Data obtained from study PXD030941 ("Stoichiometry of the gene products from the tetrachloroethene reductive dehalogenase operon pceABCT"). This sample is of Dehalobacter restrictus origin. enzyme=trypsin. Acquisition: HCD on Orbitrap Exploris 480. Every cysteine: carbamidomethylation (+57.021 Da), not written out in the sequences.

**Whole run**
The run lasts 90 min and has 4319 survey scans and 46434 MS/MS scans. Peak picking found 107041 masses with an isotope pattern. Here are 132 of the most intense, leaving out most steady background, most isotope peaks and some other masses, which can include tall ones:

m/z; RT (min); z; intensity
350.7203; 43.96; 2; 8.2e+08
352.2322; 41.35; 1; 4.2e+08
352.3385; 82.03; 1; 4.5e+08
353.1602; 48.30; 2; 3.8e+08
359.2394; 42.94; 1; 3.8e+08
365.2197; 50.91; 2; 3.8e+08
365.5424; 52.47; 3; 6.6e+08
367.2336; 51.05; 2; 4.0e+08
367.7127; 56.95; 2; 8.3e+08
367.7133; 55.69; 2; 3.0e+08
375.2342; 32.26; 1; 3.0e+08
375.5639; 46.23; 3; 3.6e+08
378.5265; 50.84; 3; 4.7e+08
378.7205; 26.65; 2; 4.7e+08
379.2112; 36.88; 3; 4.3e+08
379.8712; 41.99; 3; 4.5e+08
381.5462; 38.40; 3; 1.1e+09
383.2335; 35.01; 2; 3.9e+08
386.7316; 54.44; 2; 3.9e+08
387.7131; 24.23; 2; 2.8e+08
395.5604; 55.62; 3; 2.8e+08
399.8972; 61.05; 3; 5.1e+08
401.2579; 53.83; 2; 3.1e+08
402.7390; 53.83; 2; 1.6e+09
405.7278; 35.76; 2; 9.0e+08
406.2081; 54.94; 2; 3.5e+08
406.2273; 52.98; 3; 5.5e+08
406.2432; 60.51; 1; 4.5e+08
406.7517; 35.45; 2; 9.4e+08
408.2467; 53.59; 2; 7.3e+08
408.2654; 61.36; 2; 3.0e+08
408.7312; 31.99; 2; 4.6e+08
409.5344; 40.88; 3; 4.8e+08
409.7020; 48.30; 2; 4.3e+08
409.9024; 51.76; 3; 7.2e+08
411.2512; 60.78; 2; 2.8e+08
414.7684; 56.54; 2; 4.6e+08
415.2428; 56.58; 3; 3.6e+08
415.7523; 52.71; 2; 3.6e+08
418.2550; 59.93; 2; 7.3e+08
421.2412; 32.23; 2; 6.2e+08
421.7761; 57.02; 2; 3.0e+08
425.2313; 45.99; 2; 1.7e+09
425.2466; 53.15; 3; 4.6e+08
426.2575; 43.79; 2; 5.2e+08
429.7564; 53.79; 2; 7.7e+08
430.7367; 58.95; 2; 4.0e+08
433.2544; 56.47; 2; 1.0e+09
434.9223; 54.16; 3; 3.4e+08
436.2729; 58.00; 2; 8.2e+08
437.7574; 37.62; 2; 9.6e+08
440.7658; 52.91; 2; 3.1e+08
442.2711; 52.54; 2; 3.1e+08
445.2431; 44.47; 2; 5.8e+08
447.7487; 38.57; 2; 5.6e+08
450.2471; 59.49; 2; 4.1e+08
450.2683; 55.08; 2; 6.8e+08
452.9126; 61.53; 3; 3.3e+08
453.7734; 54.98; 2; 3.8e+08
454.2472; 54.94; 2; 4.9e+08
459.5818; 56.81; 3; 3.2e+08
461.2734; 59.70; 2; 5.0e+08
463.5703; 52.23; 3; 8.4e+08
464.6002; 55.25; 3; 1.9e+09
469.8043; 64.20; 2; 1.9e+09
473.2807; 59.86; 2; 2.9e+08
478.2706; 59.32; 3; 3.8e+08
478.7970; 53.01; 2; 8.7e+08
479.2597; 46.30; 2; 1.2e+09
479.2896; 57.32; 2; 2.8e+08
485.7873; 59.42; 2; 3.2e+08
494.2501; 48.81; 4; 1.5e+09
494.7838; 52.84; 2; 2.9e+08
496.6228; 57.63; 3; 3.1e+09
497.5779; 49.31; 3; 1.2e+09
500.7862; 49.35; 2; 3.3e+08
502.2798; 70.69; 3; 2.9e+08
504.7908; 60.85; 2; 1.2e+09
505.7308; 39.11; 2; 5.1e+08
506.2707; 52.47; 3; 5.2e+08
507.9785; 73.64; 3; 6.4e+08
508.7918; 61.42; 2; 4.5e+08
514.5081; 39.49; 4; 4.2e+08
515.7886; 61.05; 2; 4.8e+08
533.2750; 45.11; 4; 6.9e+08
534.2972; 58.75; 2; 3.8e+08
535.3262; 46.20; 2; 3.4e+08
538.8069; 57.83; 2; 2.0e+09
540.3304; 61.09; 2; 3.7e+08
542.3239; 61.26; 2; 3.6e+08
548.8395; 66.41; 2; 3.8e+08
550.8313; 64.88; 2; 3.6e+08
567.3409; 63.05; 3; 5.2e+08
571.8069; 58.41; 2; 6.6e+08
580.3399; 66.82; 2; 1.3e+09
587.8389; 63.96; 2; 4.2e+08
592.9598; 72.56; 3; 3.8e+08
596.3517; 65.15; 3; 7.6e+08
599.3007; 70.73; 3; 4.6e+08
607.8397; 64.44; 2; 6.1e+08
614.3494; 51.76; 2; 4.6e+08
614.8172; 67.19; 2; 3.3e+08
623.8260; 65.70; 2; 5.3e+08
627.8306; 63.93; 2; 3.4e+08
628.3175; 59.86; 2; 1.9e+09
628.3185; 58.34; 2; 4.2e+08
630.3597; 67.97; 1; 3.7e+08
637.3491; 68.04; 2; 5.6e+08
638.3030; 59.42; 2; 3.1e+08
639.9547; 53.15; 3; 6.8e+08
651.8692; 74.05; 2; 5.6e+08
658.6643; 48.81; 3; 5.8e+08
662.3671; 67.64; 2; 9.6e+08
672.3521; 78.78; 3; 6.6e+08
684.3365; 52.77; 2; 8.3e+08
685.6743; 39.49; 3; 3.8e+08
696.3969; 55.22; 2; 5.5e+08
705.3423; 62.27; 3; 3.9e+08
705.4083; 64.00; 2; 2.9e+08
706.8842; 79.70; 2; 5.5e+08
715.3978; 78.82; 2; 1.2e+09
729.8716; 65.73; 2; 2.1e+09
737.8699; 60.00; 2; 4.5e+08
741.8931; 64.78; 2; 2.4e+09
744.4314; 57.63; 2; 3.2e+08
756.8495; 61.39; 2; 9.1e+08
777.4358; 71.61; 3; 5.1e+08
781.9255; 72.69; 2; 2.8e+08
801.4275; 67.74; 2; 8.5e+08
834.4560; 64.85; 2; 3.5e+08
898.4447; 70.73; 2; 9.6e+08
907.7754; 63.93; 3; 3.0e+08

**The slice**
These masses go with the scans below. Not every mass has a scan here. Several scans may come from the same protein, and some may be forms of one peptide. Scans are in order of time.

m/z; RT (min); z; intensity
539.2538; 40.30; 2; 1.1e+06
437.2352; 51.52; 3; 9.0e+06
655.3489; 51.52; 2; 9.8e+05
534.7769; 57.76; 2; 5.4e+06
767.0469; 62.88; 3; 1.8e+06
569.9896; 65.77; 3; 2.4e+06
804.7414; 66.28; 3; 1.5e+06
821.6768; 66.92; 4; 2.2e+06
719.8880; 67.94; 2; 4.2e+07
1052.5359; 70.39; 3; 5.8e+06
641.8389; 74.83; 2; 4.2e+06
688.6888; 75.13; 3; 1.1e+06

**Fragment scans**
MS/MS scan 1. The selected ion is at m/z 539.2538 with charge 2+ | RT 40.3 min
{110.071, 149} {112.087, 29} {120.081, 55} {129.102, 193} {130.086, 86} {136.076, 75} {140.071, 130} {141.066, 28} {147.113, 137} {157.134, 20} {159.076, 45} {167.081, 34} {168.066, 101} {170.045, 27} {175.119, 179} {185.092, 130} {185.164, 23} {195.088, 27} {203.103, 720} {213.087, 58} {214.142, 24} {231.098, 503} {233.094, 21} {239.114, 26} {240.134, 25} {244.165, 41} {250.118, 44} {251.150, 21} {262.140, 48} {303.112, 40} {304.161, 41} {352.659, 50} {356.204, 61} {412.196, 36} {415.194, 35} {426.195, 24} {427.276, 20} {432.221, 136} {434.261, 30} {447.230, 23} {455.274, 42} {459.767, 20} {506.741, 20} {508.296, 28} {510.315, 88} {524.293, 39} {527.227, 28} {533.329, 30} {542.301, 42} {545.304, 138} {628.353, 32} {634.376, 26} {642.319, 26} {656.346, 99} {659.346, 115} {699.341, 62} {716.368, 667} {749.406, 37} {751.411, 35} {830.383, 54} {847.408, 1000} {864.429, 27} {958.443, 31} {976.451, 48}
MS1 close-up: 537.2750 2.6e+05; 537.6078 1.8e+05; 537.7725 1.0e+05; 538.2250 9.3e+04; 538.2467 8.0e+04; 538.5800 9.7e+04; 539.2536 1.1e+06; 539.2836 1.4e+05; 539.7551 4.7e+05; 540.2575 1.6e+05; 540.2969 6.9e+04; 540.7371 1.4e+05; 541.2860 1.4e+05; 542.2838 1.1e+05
Ion assignments: 175.119 is y1, 304.161 is y2, 432.221 is y3, 545.304 is y4, 659.346 is y5, 716.368 is y6, 847.408 is y7, 976.451 is y8, 231.098 is b2, 415.194 is y3-NH3, 642.319 is y5-NH3, 699.341 is y6-NH3, 830.383 is y7-NH3, 958.443 is y8-H2O, 213.087 is b2-H2O, 203.103 is a2, 303.112 is internal-MGN, 112.087 is imm R-NH3
Leading candidate: TEMGNLQER
Conf.: secure
From: ATP synthase subunit beta (atpD, A0A857DMA9)

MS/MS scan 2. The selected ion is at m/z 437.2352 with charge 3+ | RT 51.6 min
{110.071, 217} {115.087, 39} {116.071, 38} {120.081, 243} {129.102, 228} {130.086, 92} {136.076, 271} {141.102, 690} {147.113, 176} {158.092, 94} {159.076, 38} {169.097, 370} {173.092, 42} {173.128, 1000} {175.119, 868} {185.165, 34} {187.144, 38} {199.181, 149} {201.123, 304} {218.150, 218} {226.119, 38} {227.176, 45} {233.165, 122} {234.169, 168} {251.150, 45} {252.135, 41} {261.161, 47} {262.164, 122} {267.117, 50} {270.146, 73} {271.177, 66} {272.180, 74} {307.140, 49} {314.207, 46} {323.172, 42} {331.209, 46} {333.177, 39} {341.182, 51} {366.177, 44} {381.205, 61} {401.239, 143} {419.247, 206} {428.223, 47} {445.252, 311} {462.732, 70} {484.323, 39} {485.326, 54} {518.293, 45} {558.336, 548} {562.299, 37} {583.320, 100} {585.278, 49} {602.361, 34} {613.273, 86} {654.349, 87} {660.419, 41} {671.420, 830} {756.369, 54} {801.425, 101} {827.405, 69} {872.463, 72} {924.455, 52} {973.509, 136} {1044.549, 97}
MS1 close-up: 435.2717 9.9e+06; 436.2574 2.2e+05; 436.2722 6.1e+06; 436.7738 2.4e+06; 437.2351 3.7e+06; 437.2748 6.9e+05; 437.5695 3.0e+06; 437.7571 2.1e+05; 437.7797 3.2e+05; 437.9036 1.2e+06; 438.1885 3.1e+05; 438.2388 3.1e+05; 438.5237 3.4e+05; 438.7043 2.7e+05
Ion assignments: 147.113 is y1, 218.150 is y2, 333.177 is y3, 583.320 is y5, 801.425 is y7, 872.463 is y8, 973.509 is y9, 1044.549 is y10, 381.205 is y11(3+), 169.097 is b2, 129.102 is y1-H2O, 130.086 is y1-NH3, 201.123 is y2-NH3, 428.223 is y8-NH3(2+), 562.299 is y11-H2O(2+), 141.102 is a2, 252.135 is internal-PAT-H2O, 270.146 is internal-PAT, 341.182 is internal-APAT, 366.177 is internal-HLD, 110.071 is imm H, 120.081 is imm F
Leading candidate: PAPATAFAHLDAK
Conf.: secure
From: ATP synthase subunit beta (atpD, A0A857DMA9)

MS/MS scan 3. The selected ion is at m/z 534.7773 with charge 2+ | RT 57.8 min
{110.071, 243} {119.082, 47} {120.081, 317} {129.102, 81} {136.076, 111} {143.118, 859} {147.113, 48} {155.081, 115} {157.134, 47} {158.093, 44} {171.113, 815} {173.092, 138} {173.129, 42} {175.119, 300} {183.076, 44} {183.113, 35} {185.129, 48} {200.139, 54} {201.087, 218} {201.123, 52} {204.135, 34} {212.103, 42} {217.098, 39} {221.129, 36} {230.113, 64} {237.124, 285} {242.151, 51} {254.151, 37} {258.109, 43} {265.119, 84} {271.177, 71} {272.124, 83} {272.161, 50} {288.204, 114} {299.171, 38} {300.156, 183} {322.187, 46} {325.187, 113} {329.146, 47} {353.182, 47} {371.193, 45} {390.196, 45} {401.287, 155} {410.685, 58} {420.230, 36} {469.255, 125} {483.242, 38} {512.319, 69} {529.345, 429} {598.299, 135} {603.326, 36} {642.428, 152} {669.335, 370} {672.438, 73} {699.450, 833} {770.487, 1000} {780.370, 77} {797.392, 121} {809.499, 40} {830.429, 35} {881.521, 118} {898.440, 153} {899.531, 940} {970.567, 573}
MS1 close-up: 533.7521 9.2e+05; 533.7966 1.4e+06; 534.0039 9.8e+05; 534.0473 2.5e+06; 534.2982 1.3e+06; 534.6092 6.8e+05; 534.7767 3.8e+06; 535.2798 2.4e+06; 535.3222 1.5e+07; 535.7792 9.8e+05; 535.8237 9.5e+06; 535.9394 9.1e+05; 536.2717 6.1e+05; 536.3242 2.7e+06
Ion assignments: 175.119 is y1, 322.187 is y2, 469.255 is y3, 598.299 is y4, 669.335 is y5, 797.392 is y6, 898.440 is y7, 171.113 is b2, 272.161 is b3, 158.093 is y1-NH3, 780.370 is y6-NH3, 390.196 is y6-H2O(2+), 254.151 is b3-H2O, 143.118 is a2, 329.146 is internal-QAE, 120.081 is imm F
Leading candidate: GLTQAEFFR
Conf.: secure
From: ATP synthase subunit beta (atpD, A0A857DMA9)

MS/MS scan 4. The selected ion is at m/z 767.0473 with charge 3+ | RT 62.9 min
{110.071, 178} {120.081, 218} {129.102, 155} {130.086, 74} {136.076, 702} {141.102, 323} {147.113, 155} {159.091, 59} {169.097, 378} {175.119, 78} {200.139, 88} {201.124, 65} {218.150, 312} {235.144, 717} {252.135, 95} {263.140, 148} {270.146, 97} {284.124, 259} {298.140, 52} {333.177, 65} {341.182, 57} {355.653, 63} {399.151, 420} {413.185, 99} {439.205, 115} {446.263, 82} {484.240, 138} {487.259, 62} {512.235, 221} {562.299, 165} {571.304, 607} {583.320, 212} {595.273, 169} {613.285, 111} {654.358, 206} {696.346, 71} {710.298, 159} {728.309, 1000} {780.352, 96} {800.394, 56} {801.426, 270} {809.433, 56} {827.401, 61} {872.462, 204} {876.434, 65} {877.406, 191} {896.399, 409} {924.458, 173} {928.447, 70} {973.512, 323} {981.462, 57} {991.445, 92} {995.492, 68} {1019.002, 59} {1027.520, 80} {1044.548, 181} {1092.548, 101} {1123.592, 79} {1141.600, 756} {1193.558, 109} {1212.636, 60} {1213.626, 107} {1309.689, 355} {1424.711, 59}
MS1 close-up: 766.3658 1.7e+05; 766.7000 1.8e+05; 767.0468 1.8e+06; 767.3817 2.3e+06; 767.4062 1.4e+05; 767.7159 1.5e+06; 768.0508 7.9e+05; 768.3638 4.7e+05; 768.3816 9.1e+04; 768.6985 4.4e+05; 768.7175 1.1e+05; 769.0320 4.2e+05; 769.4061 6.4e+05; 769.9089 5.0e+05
Against scan 2, this peptide measures about 989.44 Da heavier. The peaks in common include that scan's y1, y2, y3, y5, y7, y8, y9 and y10.
Ion assignments: 147.113 is y1, 218.150 is y2, 333.177 is y3, 446.263 is y4, 583.320 is y5, 654.358 is y6, 801.426 is y7, 872.462 is y8, 973.512 is y9, 487.259 is y9(2+), 1044.548 is y10, 1141.600 is y11, 571.304 is y11(2+), 1212.636 is y12, 1309.689 is y13, 1424.711 is y14, 1019.002 is y20(2+), 263.140 is b2, 129.102 is y1-H2O, 130.086 is y1-NH3, 200.139 is y2-H2O, 201.124 is y2-NH3, 1027.520 is y10-NH3, 1123.592 is y11-H2O, 562.299 is y11-H2O(2+), 235.144 is a2, 141.102 is internal-PA-CO, 169.097 is internal-PA, 252.135 is internal-PAT-H2O, 270.146 is internal-PAT, 284.124 is internal-PAD, 341.182 is internal-APAT, 399.151 is internal-PADD, 512.235 is internal-PADDL, 613.285 is internal-PADDLT, 110.071 is imm H, 120.081 is imm F, 136.076 is imm Y
Leading candidate: YVPADDLTDPAPATAFAHLDAK
Conf.: secure
From: ATP synthase subunit beta (atpD, A0A857DMA9)

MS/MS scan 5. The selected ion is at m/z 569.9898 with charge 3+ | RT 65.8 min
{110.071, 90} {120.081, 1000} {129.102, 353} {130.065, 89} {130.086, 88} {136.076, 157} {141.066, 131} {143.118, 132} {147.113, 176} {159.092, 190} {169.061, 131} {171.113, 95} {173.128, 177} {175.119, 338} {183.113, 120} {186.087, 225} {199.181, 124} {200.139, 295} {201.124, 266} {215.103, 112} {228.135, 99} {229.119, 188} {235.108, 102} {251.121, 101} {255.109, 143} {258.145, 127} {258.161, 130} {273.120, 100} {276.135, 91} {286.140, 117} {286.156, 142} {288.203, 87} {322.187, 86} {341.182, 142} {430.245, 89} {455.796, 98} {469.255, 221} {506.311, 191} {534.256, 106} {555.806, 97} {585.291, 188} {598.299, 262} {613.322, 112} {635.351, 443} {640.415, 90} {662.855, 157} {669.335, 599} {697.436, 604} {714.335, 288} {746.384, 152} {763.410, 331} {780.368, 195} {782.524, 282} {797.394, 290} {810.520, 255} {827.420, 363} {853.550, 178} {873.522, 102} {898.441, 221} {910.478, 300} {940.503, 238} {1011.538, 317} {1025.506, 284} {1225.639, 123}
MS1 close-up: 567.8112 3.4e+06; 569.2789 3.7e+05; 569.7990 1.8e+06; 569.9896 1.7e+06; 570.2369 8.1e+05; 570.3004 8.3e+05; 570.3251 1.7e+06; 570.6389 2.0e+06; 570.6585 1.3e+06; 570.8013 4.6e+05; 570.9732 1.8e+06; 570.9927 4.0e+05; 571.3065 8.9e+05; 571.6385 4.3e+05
Relative to scan 3, the neutral mass is about 639.41 Da heavier. Recurring here: that scan's y1, y2, y3, y4, y5, y6 and y7. Moved by the same mass: that scan's b2 to 810.520 (b8 here).
Ion assignments: 175.119 is y1, 322.187 is y2, 469.255 is y3, 598.299 is y4, 669.335 is y5, 797.394 is y6, 898.441 is y7, 640.415 is b6, 697.436 is b7, 810.520 is b8, 780.368 is y6-NH3, 782.524 is a8, 120.081 is imm F
Leading candidate: LRVGLTGLTQAEFFR
Conf.: secure
From: ATP synthase subunit beta (atpD, A0A857DMA9)
Likely also present: ANSIVDVALLEHCLR/3 at m/z 570.64, with 186.087 is b2, 273.120 is b3, 288.203 is y2, 585.291 is y4, 714.335 is y5, 827.420 is y6, 940.503 is y7, 1011.538 is y8, 1225.639 is y10

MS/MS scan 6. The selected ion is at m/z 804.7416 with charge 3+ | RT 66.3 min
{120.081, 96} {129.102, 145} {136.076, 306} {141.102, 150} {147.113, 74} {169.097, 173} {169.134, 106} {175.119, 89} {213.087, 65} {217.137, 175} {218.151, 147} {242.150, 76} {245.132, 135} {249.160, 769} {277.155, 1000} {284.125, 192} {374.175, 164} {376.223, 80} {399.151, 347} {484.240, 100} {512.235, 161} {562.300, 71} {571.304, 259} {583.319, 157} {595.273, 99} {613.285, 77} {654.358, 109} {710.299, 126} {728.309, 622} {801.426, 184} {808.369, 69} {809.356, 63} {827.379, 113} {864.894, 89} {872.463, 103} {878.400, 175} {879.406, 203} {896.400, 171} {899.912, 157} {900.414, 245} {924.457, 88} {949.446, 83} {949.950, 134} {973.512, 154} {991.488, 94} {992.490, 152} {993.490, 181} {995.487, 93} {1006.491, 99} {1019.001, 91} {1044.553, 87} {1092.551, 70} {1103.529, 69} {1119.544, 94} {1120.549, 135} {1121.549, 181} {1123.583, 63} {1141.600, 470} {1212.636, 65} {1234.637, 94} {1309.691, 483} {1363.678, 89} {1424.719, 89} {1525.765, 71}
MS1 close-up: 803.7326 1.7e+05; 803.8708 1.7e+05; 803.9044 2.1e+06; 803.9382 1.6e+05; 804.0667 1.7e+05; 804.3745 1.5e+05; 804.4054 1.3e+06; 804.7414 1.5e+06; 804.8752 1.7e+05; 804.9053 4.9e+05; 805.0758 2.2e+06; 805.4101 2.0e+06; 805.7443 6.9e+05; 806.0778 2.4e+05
Against scan 4, the neutral mass is about 113.08 Da heavier. Recurring here: that scan's y9, y10, y11, y11(2+), y12, y13, y14 and y20(2+). Shifted by that mass: scan 4's b2 to 376.223 (b3 here).
Ion assignments: 147.113 is y1, 218.151 is y2, 583.319 is y5, 654.358 is y6, 801.426 is y7, 872.463 is y8, 973.512 is y9, 1044.553 is y10, 1141.600 is y11, 571.304 is y11(2+), 1212.636 is y12, 1309.691 is y13, 1424.719 is y14, 1525.765 is y15, 1019.001 is y20(2+), 277.155 is b2, 376.223 is b3, 1103.529 is b10, 129.102 is y1-H2O, 1123.583 is y11-H2O, 562.300 is y11-H2O(2+), 249.160 is a2, 141.102 is internal-PA-CO, 169.097 is internal-PA, 213.087 is internal-DP, 284.125 is internal-PAD, 399.151 is internal-PADD, 512.235 is internal-PADDL, 613.285 is internal-PADDLT, 120.081 is imm F, 136.076 is imm Y
Leading candidate: IYVPADDLTDPAPATAFAHLDAK
Conf.: secure
From: ATP synthase subunit beta (atpD, A0A857DMA9)

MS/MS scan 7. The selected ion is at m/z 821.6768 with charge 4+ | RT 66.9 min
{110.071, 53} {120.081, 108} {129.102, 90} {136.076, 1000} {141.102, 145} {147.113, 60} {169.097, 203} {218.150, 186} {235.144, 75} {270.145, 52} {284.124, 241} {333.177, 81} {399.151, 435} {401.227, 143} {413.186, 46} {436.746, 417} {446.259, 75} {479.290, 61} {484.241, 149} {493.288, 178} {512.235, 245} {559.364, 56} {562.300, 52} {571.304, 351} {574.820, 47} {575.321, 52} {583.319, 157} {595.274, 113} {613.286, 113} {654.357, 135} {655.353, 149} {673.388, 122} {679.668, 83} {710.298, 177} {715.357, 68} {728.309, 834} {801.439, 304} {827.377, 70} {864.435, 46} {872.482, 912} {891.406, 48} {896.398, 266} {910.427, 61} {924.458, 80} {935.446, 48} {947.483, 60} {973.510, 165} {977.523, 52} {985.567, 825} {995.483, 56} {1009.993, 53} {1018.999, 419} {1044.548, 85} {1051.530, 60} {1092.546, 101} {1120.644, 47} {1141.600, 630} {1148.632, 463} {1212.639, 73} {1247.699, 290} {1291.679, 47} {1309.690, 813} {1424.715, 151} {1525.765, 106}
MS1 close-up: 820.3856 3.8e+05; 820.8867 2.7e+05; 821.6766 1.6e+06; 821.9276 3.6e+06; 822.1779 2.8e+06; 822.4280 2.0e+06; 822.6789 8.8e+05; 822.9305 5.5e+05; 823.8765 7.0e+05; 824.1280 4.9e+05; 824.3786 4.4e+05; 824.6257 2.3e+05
Relative to scan 6, the neutral mass is about 871.48 Da heavier. Recurring here: scan 6's y10, y11, y11(2+), y12, y13, y14, y15 and y20(2+). Shifted by that mass: scan 6's b2 to 1148.632 (b11 here), b3 to 1247.699 (b12 here).
Ion assignments: 147.113 is y1, 218.150 is y2, 333.177 is y3, 446.259 is y4, 583.319 is y5, 654.357 is y6, 973.510 is y9, 1044.548 is y10, 1141.600 is y11, 571.304 is y11(2+), 1212.639 is y12, 1309.690 is y13, 655.353 is y13(2+), 1424.715 is y14, 1525.765 is y15, 1018.999 is y20(2+), 679.668 is y20(3+), 673.388 is b7, 801.439 is b8, 401.227 is b8(2+), 872.482 is b9, 436.746 is b9(2+), 985.567 is b10, 493.288 is b10(2+), 1148.632 is b11, 574.820 is b11(2+), 1247.699 is b12, 129.102 is y1-H2O, 562.300 is y11-H2O(2+), 1291.679 is y13-H2O, 1009.993 is y20-H2O(2+), 169.097 is b2-NH3, 235.144 is b5-H2O(2+), 270.145 is internal-PAT, 284.124 is internal-PAD, 399.151 is internal-PADD, 512.235 is internal-PADDL, 613.286 is internal-PADDLT, 110.071 is imm H, 120.081 is imm F, 136.076 is imm Y, 575.321 is b11(2+) 13C
Leading candidate: KGSITSVQAIYVPADDLTDPAPATAFAHLDAK
Conf.: secure
From: ATP synthase subunit beta (atpD, A0A857DMA9)

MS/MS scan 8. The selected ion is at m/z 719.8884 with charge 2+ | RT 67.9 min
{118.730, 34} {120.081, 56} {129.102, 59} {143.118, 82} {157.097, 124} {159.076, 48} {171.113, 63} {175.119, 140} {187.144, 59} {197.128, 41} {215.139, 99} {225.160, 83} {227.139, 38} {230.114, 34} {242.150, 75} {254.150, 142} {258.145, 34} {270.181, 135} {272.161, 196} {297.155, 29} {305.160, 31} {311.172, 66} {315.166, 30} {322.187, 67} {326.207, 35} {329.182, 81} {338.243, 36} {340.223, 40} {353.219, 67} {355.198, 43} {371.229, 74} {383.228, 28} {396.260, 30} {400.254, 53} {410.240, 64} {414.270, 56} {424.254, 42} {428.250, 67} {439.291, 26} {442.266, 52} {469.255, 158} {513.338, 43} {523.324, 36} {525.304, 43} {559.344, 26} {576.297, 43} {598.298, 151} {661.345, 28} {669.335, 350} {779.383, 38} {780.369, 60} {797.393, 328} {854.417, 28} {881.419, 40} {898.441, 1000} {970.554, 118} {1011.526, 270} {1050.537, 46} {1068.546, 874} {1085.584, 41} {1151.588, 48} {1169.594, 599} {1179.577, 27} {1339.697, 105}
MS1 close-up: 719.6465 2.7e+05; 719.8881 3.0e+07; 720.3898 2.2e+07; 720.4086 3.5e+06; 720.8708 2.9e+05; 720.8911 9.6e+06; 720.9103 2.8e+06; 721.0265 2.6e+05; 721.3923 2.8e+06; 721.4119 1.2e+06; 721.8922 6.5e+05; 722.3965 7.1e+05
Relative to scan 5, this peptide measures about 269.19 Da lighter. The peaks in common include scan 5's y1, y2, y3, y4, y5, y6 and y7. Shifted by that mass: that scan's b6 to 371.229 (b4 here), b7 to 428.250 (b5 here).
Ion assignments: 175.119 is y1, 322.187 is y2, 469.255 is y3, 598.298 is y4, 669.335 is y5, 797.393 is y6, 898.441 is y7, 1011.526 is y8, 1068.546 is y9, 1169.594 is y10, 1339.697 is y12, 157.097 is b2, 270.181 is b3, 371.229 is b4, 428.250 is b5, 305.160 is y2-NH3, 779.383 is y6-H2O, 780.369 is y6-NH3, 881.419 is y7-NH3, 1050.537 is y9-H2O, 1151.588 is y10-H2O, 576.297 is y10-H2O(2+), 661.345 is y12-H2O(2+), 353.219 is b4-H2O, 410.240 is b5-H2O, 523.324 is b6-H2O, 129.102 is a2, 400.254 is a5, 143.118 is internal-GL-CO, 159.076 is internal-TG, 171.113 is internal-GL, 187.144 is internal-LT-CO, 197.128 is internal-LT-H2O, 215.139 is internal-LT, 230.114 is internal-TQ, 254.150 is internal-GLT-H2O, 272.161 is internal-GLT, 329.182 is internal-GLTG, 120.081 is imm F
Leading candidate: VGLTGLTQAEFFR
Conf.: secure
From: ATP synthase subunit beta (atpD, A0A857DMA9)

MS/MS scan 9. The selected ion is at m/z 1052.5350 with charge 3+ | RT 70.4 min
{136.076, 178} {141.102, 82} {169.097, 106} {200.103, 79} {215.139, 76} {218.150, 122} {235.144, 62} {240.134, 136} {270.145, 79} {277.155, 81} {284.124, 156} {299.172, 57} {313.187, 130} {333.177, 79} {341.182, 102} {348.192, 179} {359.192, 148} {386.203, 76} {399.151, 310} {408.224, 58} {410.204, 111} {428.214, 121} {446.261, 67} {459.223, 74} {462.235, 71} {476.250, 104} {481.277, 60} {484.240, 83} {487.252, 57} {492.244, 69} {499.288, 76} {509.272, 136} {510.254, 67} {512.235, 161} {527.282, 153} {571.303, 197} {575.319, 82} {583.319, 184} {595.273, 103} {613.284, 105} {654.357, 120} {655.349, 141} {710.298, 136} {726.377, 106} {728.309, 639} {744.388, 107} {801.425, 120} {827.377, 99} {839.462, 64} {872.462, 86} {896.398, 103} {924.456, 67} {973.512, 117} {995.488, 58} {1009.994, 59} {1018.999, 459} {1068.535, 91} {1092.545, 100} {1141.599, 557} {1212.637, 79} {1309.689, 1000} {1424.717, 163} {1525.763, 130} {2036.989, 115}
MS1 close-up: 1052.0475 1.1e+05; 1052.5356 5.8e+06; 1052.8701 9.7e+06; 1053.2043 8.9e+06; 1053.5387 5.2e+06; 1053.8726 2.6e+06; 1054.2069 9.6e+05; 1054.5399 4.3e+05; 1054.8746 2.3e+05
Against scan 7, this peptide measures about 128.09 Da lighter. The peaks in common include scan 7's y11, y11(2+), y12, y13, y13(2+), y14, y15 and y20(2+). Shifted by that mass: scan 7's b9 to 744.388 (b8 here).
Ion assignments: 218.150 is y2, 333.177 is y3, 446.261 is y4, 583.319 is y5, 654.357 is y6, 801.425 is y7, 872.462 is y8, 973.512 is y9, 1141.599 is y11, 571.303 is y11(2+), 1212.637 is y12, 1309.689 is y13, 655.349 is y13(2+), 1424.717 is y14, 1525.763 is y15, 2036.989 is y20, 1018.999 is y20(2+), 1068.535 is y21(2+), 359.192 is b4, 744.388 is b8, 1009.994 is y20-H2O(2+), 240.134 is b3-H2O, 341.182 is b4-H2O, 428.214 is b5-H2O, 527.282 is b6-H2O, 726.377 is b8-H2O, 839.462 is b9-H2O, 141.102 is internal-PA-CO, 169.097 is internal-PA, 200.103 is internal-QA, 215.139 is internal-IT, 270.145 is internal-PAT, 277.155 is internal-IY, 284.124 is internal-PAD, 299.172 is internal-VQA, 313.187 is internal-QAI, 348.192 is internal-AIY, 386.203 is internal-SVQA, 399.151 is internal-PADD, 476.250 is internal-QAIY, 509.272 is internal-PAPATA, 512.235 is internal-PADDL, 613.284 is internal-PADDLT, 136.076 is imm Y
Leading candidate: GSITSVQAIYVPADDLTDPAPATAFAHLDAK
Conf.: secure
From: ATP synthase subunit beta (atpD, A0A857DMA9)

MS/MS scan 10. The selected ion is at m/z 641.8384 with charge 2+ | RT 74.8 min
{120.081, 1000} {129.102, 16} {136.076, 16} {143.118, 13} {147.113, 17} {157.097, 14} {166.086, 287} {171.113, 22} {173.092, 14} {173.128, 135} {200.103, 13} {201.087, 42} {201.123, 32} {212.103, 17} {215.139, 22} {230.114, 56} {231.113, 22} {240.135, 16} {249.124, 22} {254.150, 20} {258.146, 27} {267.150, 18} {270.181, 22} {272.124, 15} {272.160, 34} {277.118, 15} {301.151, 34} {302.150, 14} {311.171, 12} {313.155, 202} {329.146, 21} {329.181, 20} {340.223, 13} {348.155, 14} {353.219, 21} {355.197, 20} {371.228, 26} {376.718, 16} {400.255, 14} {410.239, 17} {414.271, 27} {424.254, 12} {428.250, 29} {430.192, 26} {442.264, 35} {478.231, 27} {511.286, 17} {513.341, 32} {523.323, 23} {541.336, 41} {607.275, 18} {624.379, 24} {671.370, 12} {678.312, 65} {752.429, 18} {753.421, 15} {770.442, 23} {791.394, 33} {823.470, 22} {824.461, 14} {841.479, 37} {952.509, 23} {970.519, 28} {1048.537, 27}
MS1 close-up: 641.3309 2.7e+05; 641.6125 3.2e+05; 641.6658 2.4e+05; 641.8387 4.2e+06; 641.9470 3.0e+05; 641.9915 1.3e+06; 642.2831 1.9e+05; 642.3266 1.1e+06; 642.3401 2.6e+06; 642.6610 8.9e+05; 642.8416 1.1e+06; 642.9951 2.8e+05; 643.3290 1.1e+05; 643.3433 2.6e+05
Relative to scan 8, the neutral mass is about 156.10 Da lighter. The peaks in common include scan 8's b2, b3, b4 and b5. Moved by the same mass: scan 8's y2 to 166.086 (y1 here), y3 to 313.155 (y2 here).
Ion assignments: 166.086 is y1, 313.155 is y2, 157.097 is b2, 270.181 is b3, 371.228 is b4, 428.250 is b5, 541.336 is b6, 770.442 is b8, 841.479 is b9, 970.519 is b10, 353.219 is b4-H2O, 410.239 is b5-H2O, 523.323 is b6-H2O, 752.429 is b8-H2O, 753.421 is b8-NH3, 823.470 is b9-H2O, 952.509 is b10-H2O, 129.102 is a2, 400.255 is a5, 513.341 is a6, 143.118 is internal-GL-CO, 171.113 is internal-GL, 173.092 is internal-AE-CO, 200.103 is internal-QA, 201.087 is internal-AE, 212.103 is internal-TQ-H2O, 215.139 is internal-LT, 230.114 is internal-TQ, 249.124 is internal-EF-CO, 254.150 is internal-GLT-H2O, 272.160 is internal-GLT, 277.118 is internal-EF, 301.151 is internal-TQA, 329.146 is internal-QAE, 329.181 is internal-GLTG, 348.155 is internal-AEF, 430.192 is internal-TQAE, 120.081 is imm F
Leading candidate: VGLTGLTQAEFF
Conf.: secure
From: ATP synthase subunit beta (atpD, A0A857DMA9)

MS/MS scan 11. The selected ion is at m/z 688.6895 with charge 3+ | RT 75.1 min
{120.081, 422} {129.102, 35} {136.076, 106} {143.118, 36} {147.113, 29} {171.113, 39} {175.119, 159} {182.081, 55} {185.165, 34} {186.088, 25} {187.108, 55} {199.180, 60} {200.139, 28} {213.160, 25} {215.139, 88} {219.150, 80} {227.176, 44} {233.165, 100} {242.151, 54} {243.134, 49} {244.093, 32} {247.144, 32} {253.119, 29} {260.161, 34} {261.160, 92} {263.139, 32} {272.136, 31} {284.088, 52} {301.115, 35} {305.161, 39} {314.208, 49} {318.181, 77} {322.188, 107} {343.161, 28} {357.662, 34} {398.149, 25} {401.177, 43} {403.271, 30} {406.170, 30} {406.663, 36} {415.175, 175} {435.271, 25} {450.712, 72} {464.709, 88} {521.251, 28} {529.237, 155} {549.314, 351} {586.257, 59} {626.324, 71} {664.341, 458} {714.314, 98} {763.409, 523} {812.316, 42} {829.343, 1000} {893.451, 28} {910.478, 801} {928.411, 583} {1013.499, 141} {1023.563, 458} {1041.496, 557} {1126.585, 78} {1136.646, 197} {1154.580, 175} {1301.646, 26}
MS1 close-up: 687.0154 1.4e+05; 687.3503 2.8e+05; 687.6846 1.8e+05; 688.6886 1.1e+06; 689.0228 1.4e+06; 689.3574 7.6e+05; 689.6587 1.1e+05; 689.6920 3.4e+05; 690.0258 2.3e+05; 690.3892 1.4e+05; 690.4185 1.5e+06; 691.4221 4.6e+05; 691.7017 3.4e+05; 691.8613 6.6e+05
Ion assignments: 175.119 is y1, 322.188 is y2, 435.271 is y3, 549.314 is y4, 664.341 is y5, 763.409 is y6, 910.478 is y7, 1023.563 is y8, 1136.646 is y9, 272.136 is b2, 401.177 is b3, 529.237 is b4, 586.257 is b5, 714.314 is b6, 357.662 is b6(2+), 829.343 is b7, 415.175 is b7(2+), 928.411 is b8, 464.709 is b8(2+), 1041.496 is b9, 521.251 is b9(2+), 1154.580 is b10, 1301.646 is b11, 305.161 is y2-NH3, 893.451 is y7-NH3, 812.316 is b7-NH3, 406.170 is b7-H2O(2+), 406.663 is b7-NH3(2+), 1013.499 is a9, 1126.585 is a10, 185.165 is internal-VL-CO, 186.088 is internal-QG, 199.180 is internal-LL-CO, 213.160 is internal-VL, 219.150 is internal-FV-CO, 227.176 is internal-LL, 233.165 is internal-LF-CO, 244.093 is internal-QD, 247.144 is internal-FV, 261.160 is internal-LF, 301.115 is internal-GQD, 343.161 is internal-QDV, 120.081 is imm F
Leading candidate: RDEQGQDVLLFVDNIFR
Conf.: secure
From: ATP synthase subunit beta (atpD, A0A857DMA9)

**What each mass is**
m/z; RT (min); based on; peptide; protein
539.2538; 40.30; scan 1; TEMGNLQER; atpD
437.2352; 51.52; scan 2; PAPATAFAHLDAK; atpD
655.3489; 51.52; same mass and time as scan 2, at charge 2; PAPATAFAHLDAK; atpD
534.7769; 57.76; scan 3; GLTQAEFFR; atpD
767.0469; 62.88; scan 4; YVPADDLTDPAPATAFAHLDAK; atpD
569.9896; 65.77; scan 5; LRVGLTGLTQAEFFR; atpD
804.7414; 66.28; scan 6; IYVPADDLTDPAPATAFAHLDAK; atpD
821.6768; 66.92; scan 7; KGSITSVQAIYVPADDLTDPAPATAFAHLDAK; atpD
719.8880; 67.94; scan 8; VGLTGLTQAEFFR; atpD
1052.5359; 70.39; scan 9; GSITSVQAIYVPADDLTDPAPATAFAHLDAK; atpD
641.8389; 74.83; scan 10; VGLTGLTQAEFF; atpD
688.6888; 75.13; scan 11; RDEQGQDVLLFVDNIFR; atpD

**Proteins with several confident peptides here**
- Scans 1, 2, 3, 4, 5, 6, 7, 8, 9, 10 and 11: 11 peptides of ATP synthase subunit beta (atpD, A0A857DMA9). These scans cover residues 221-251, 278-286 and 292-323 of its 467 residues.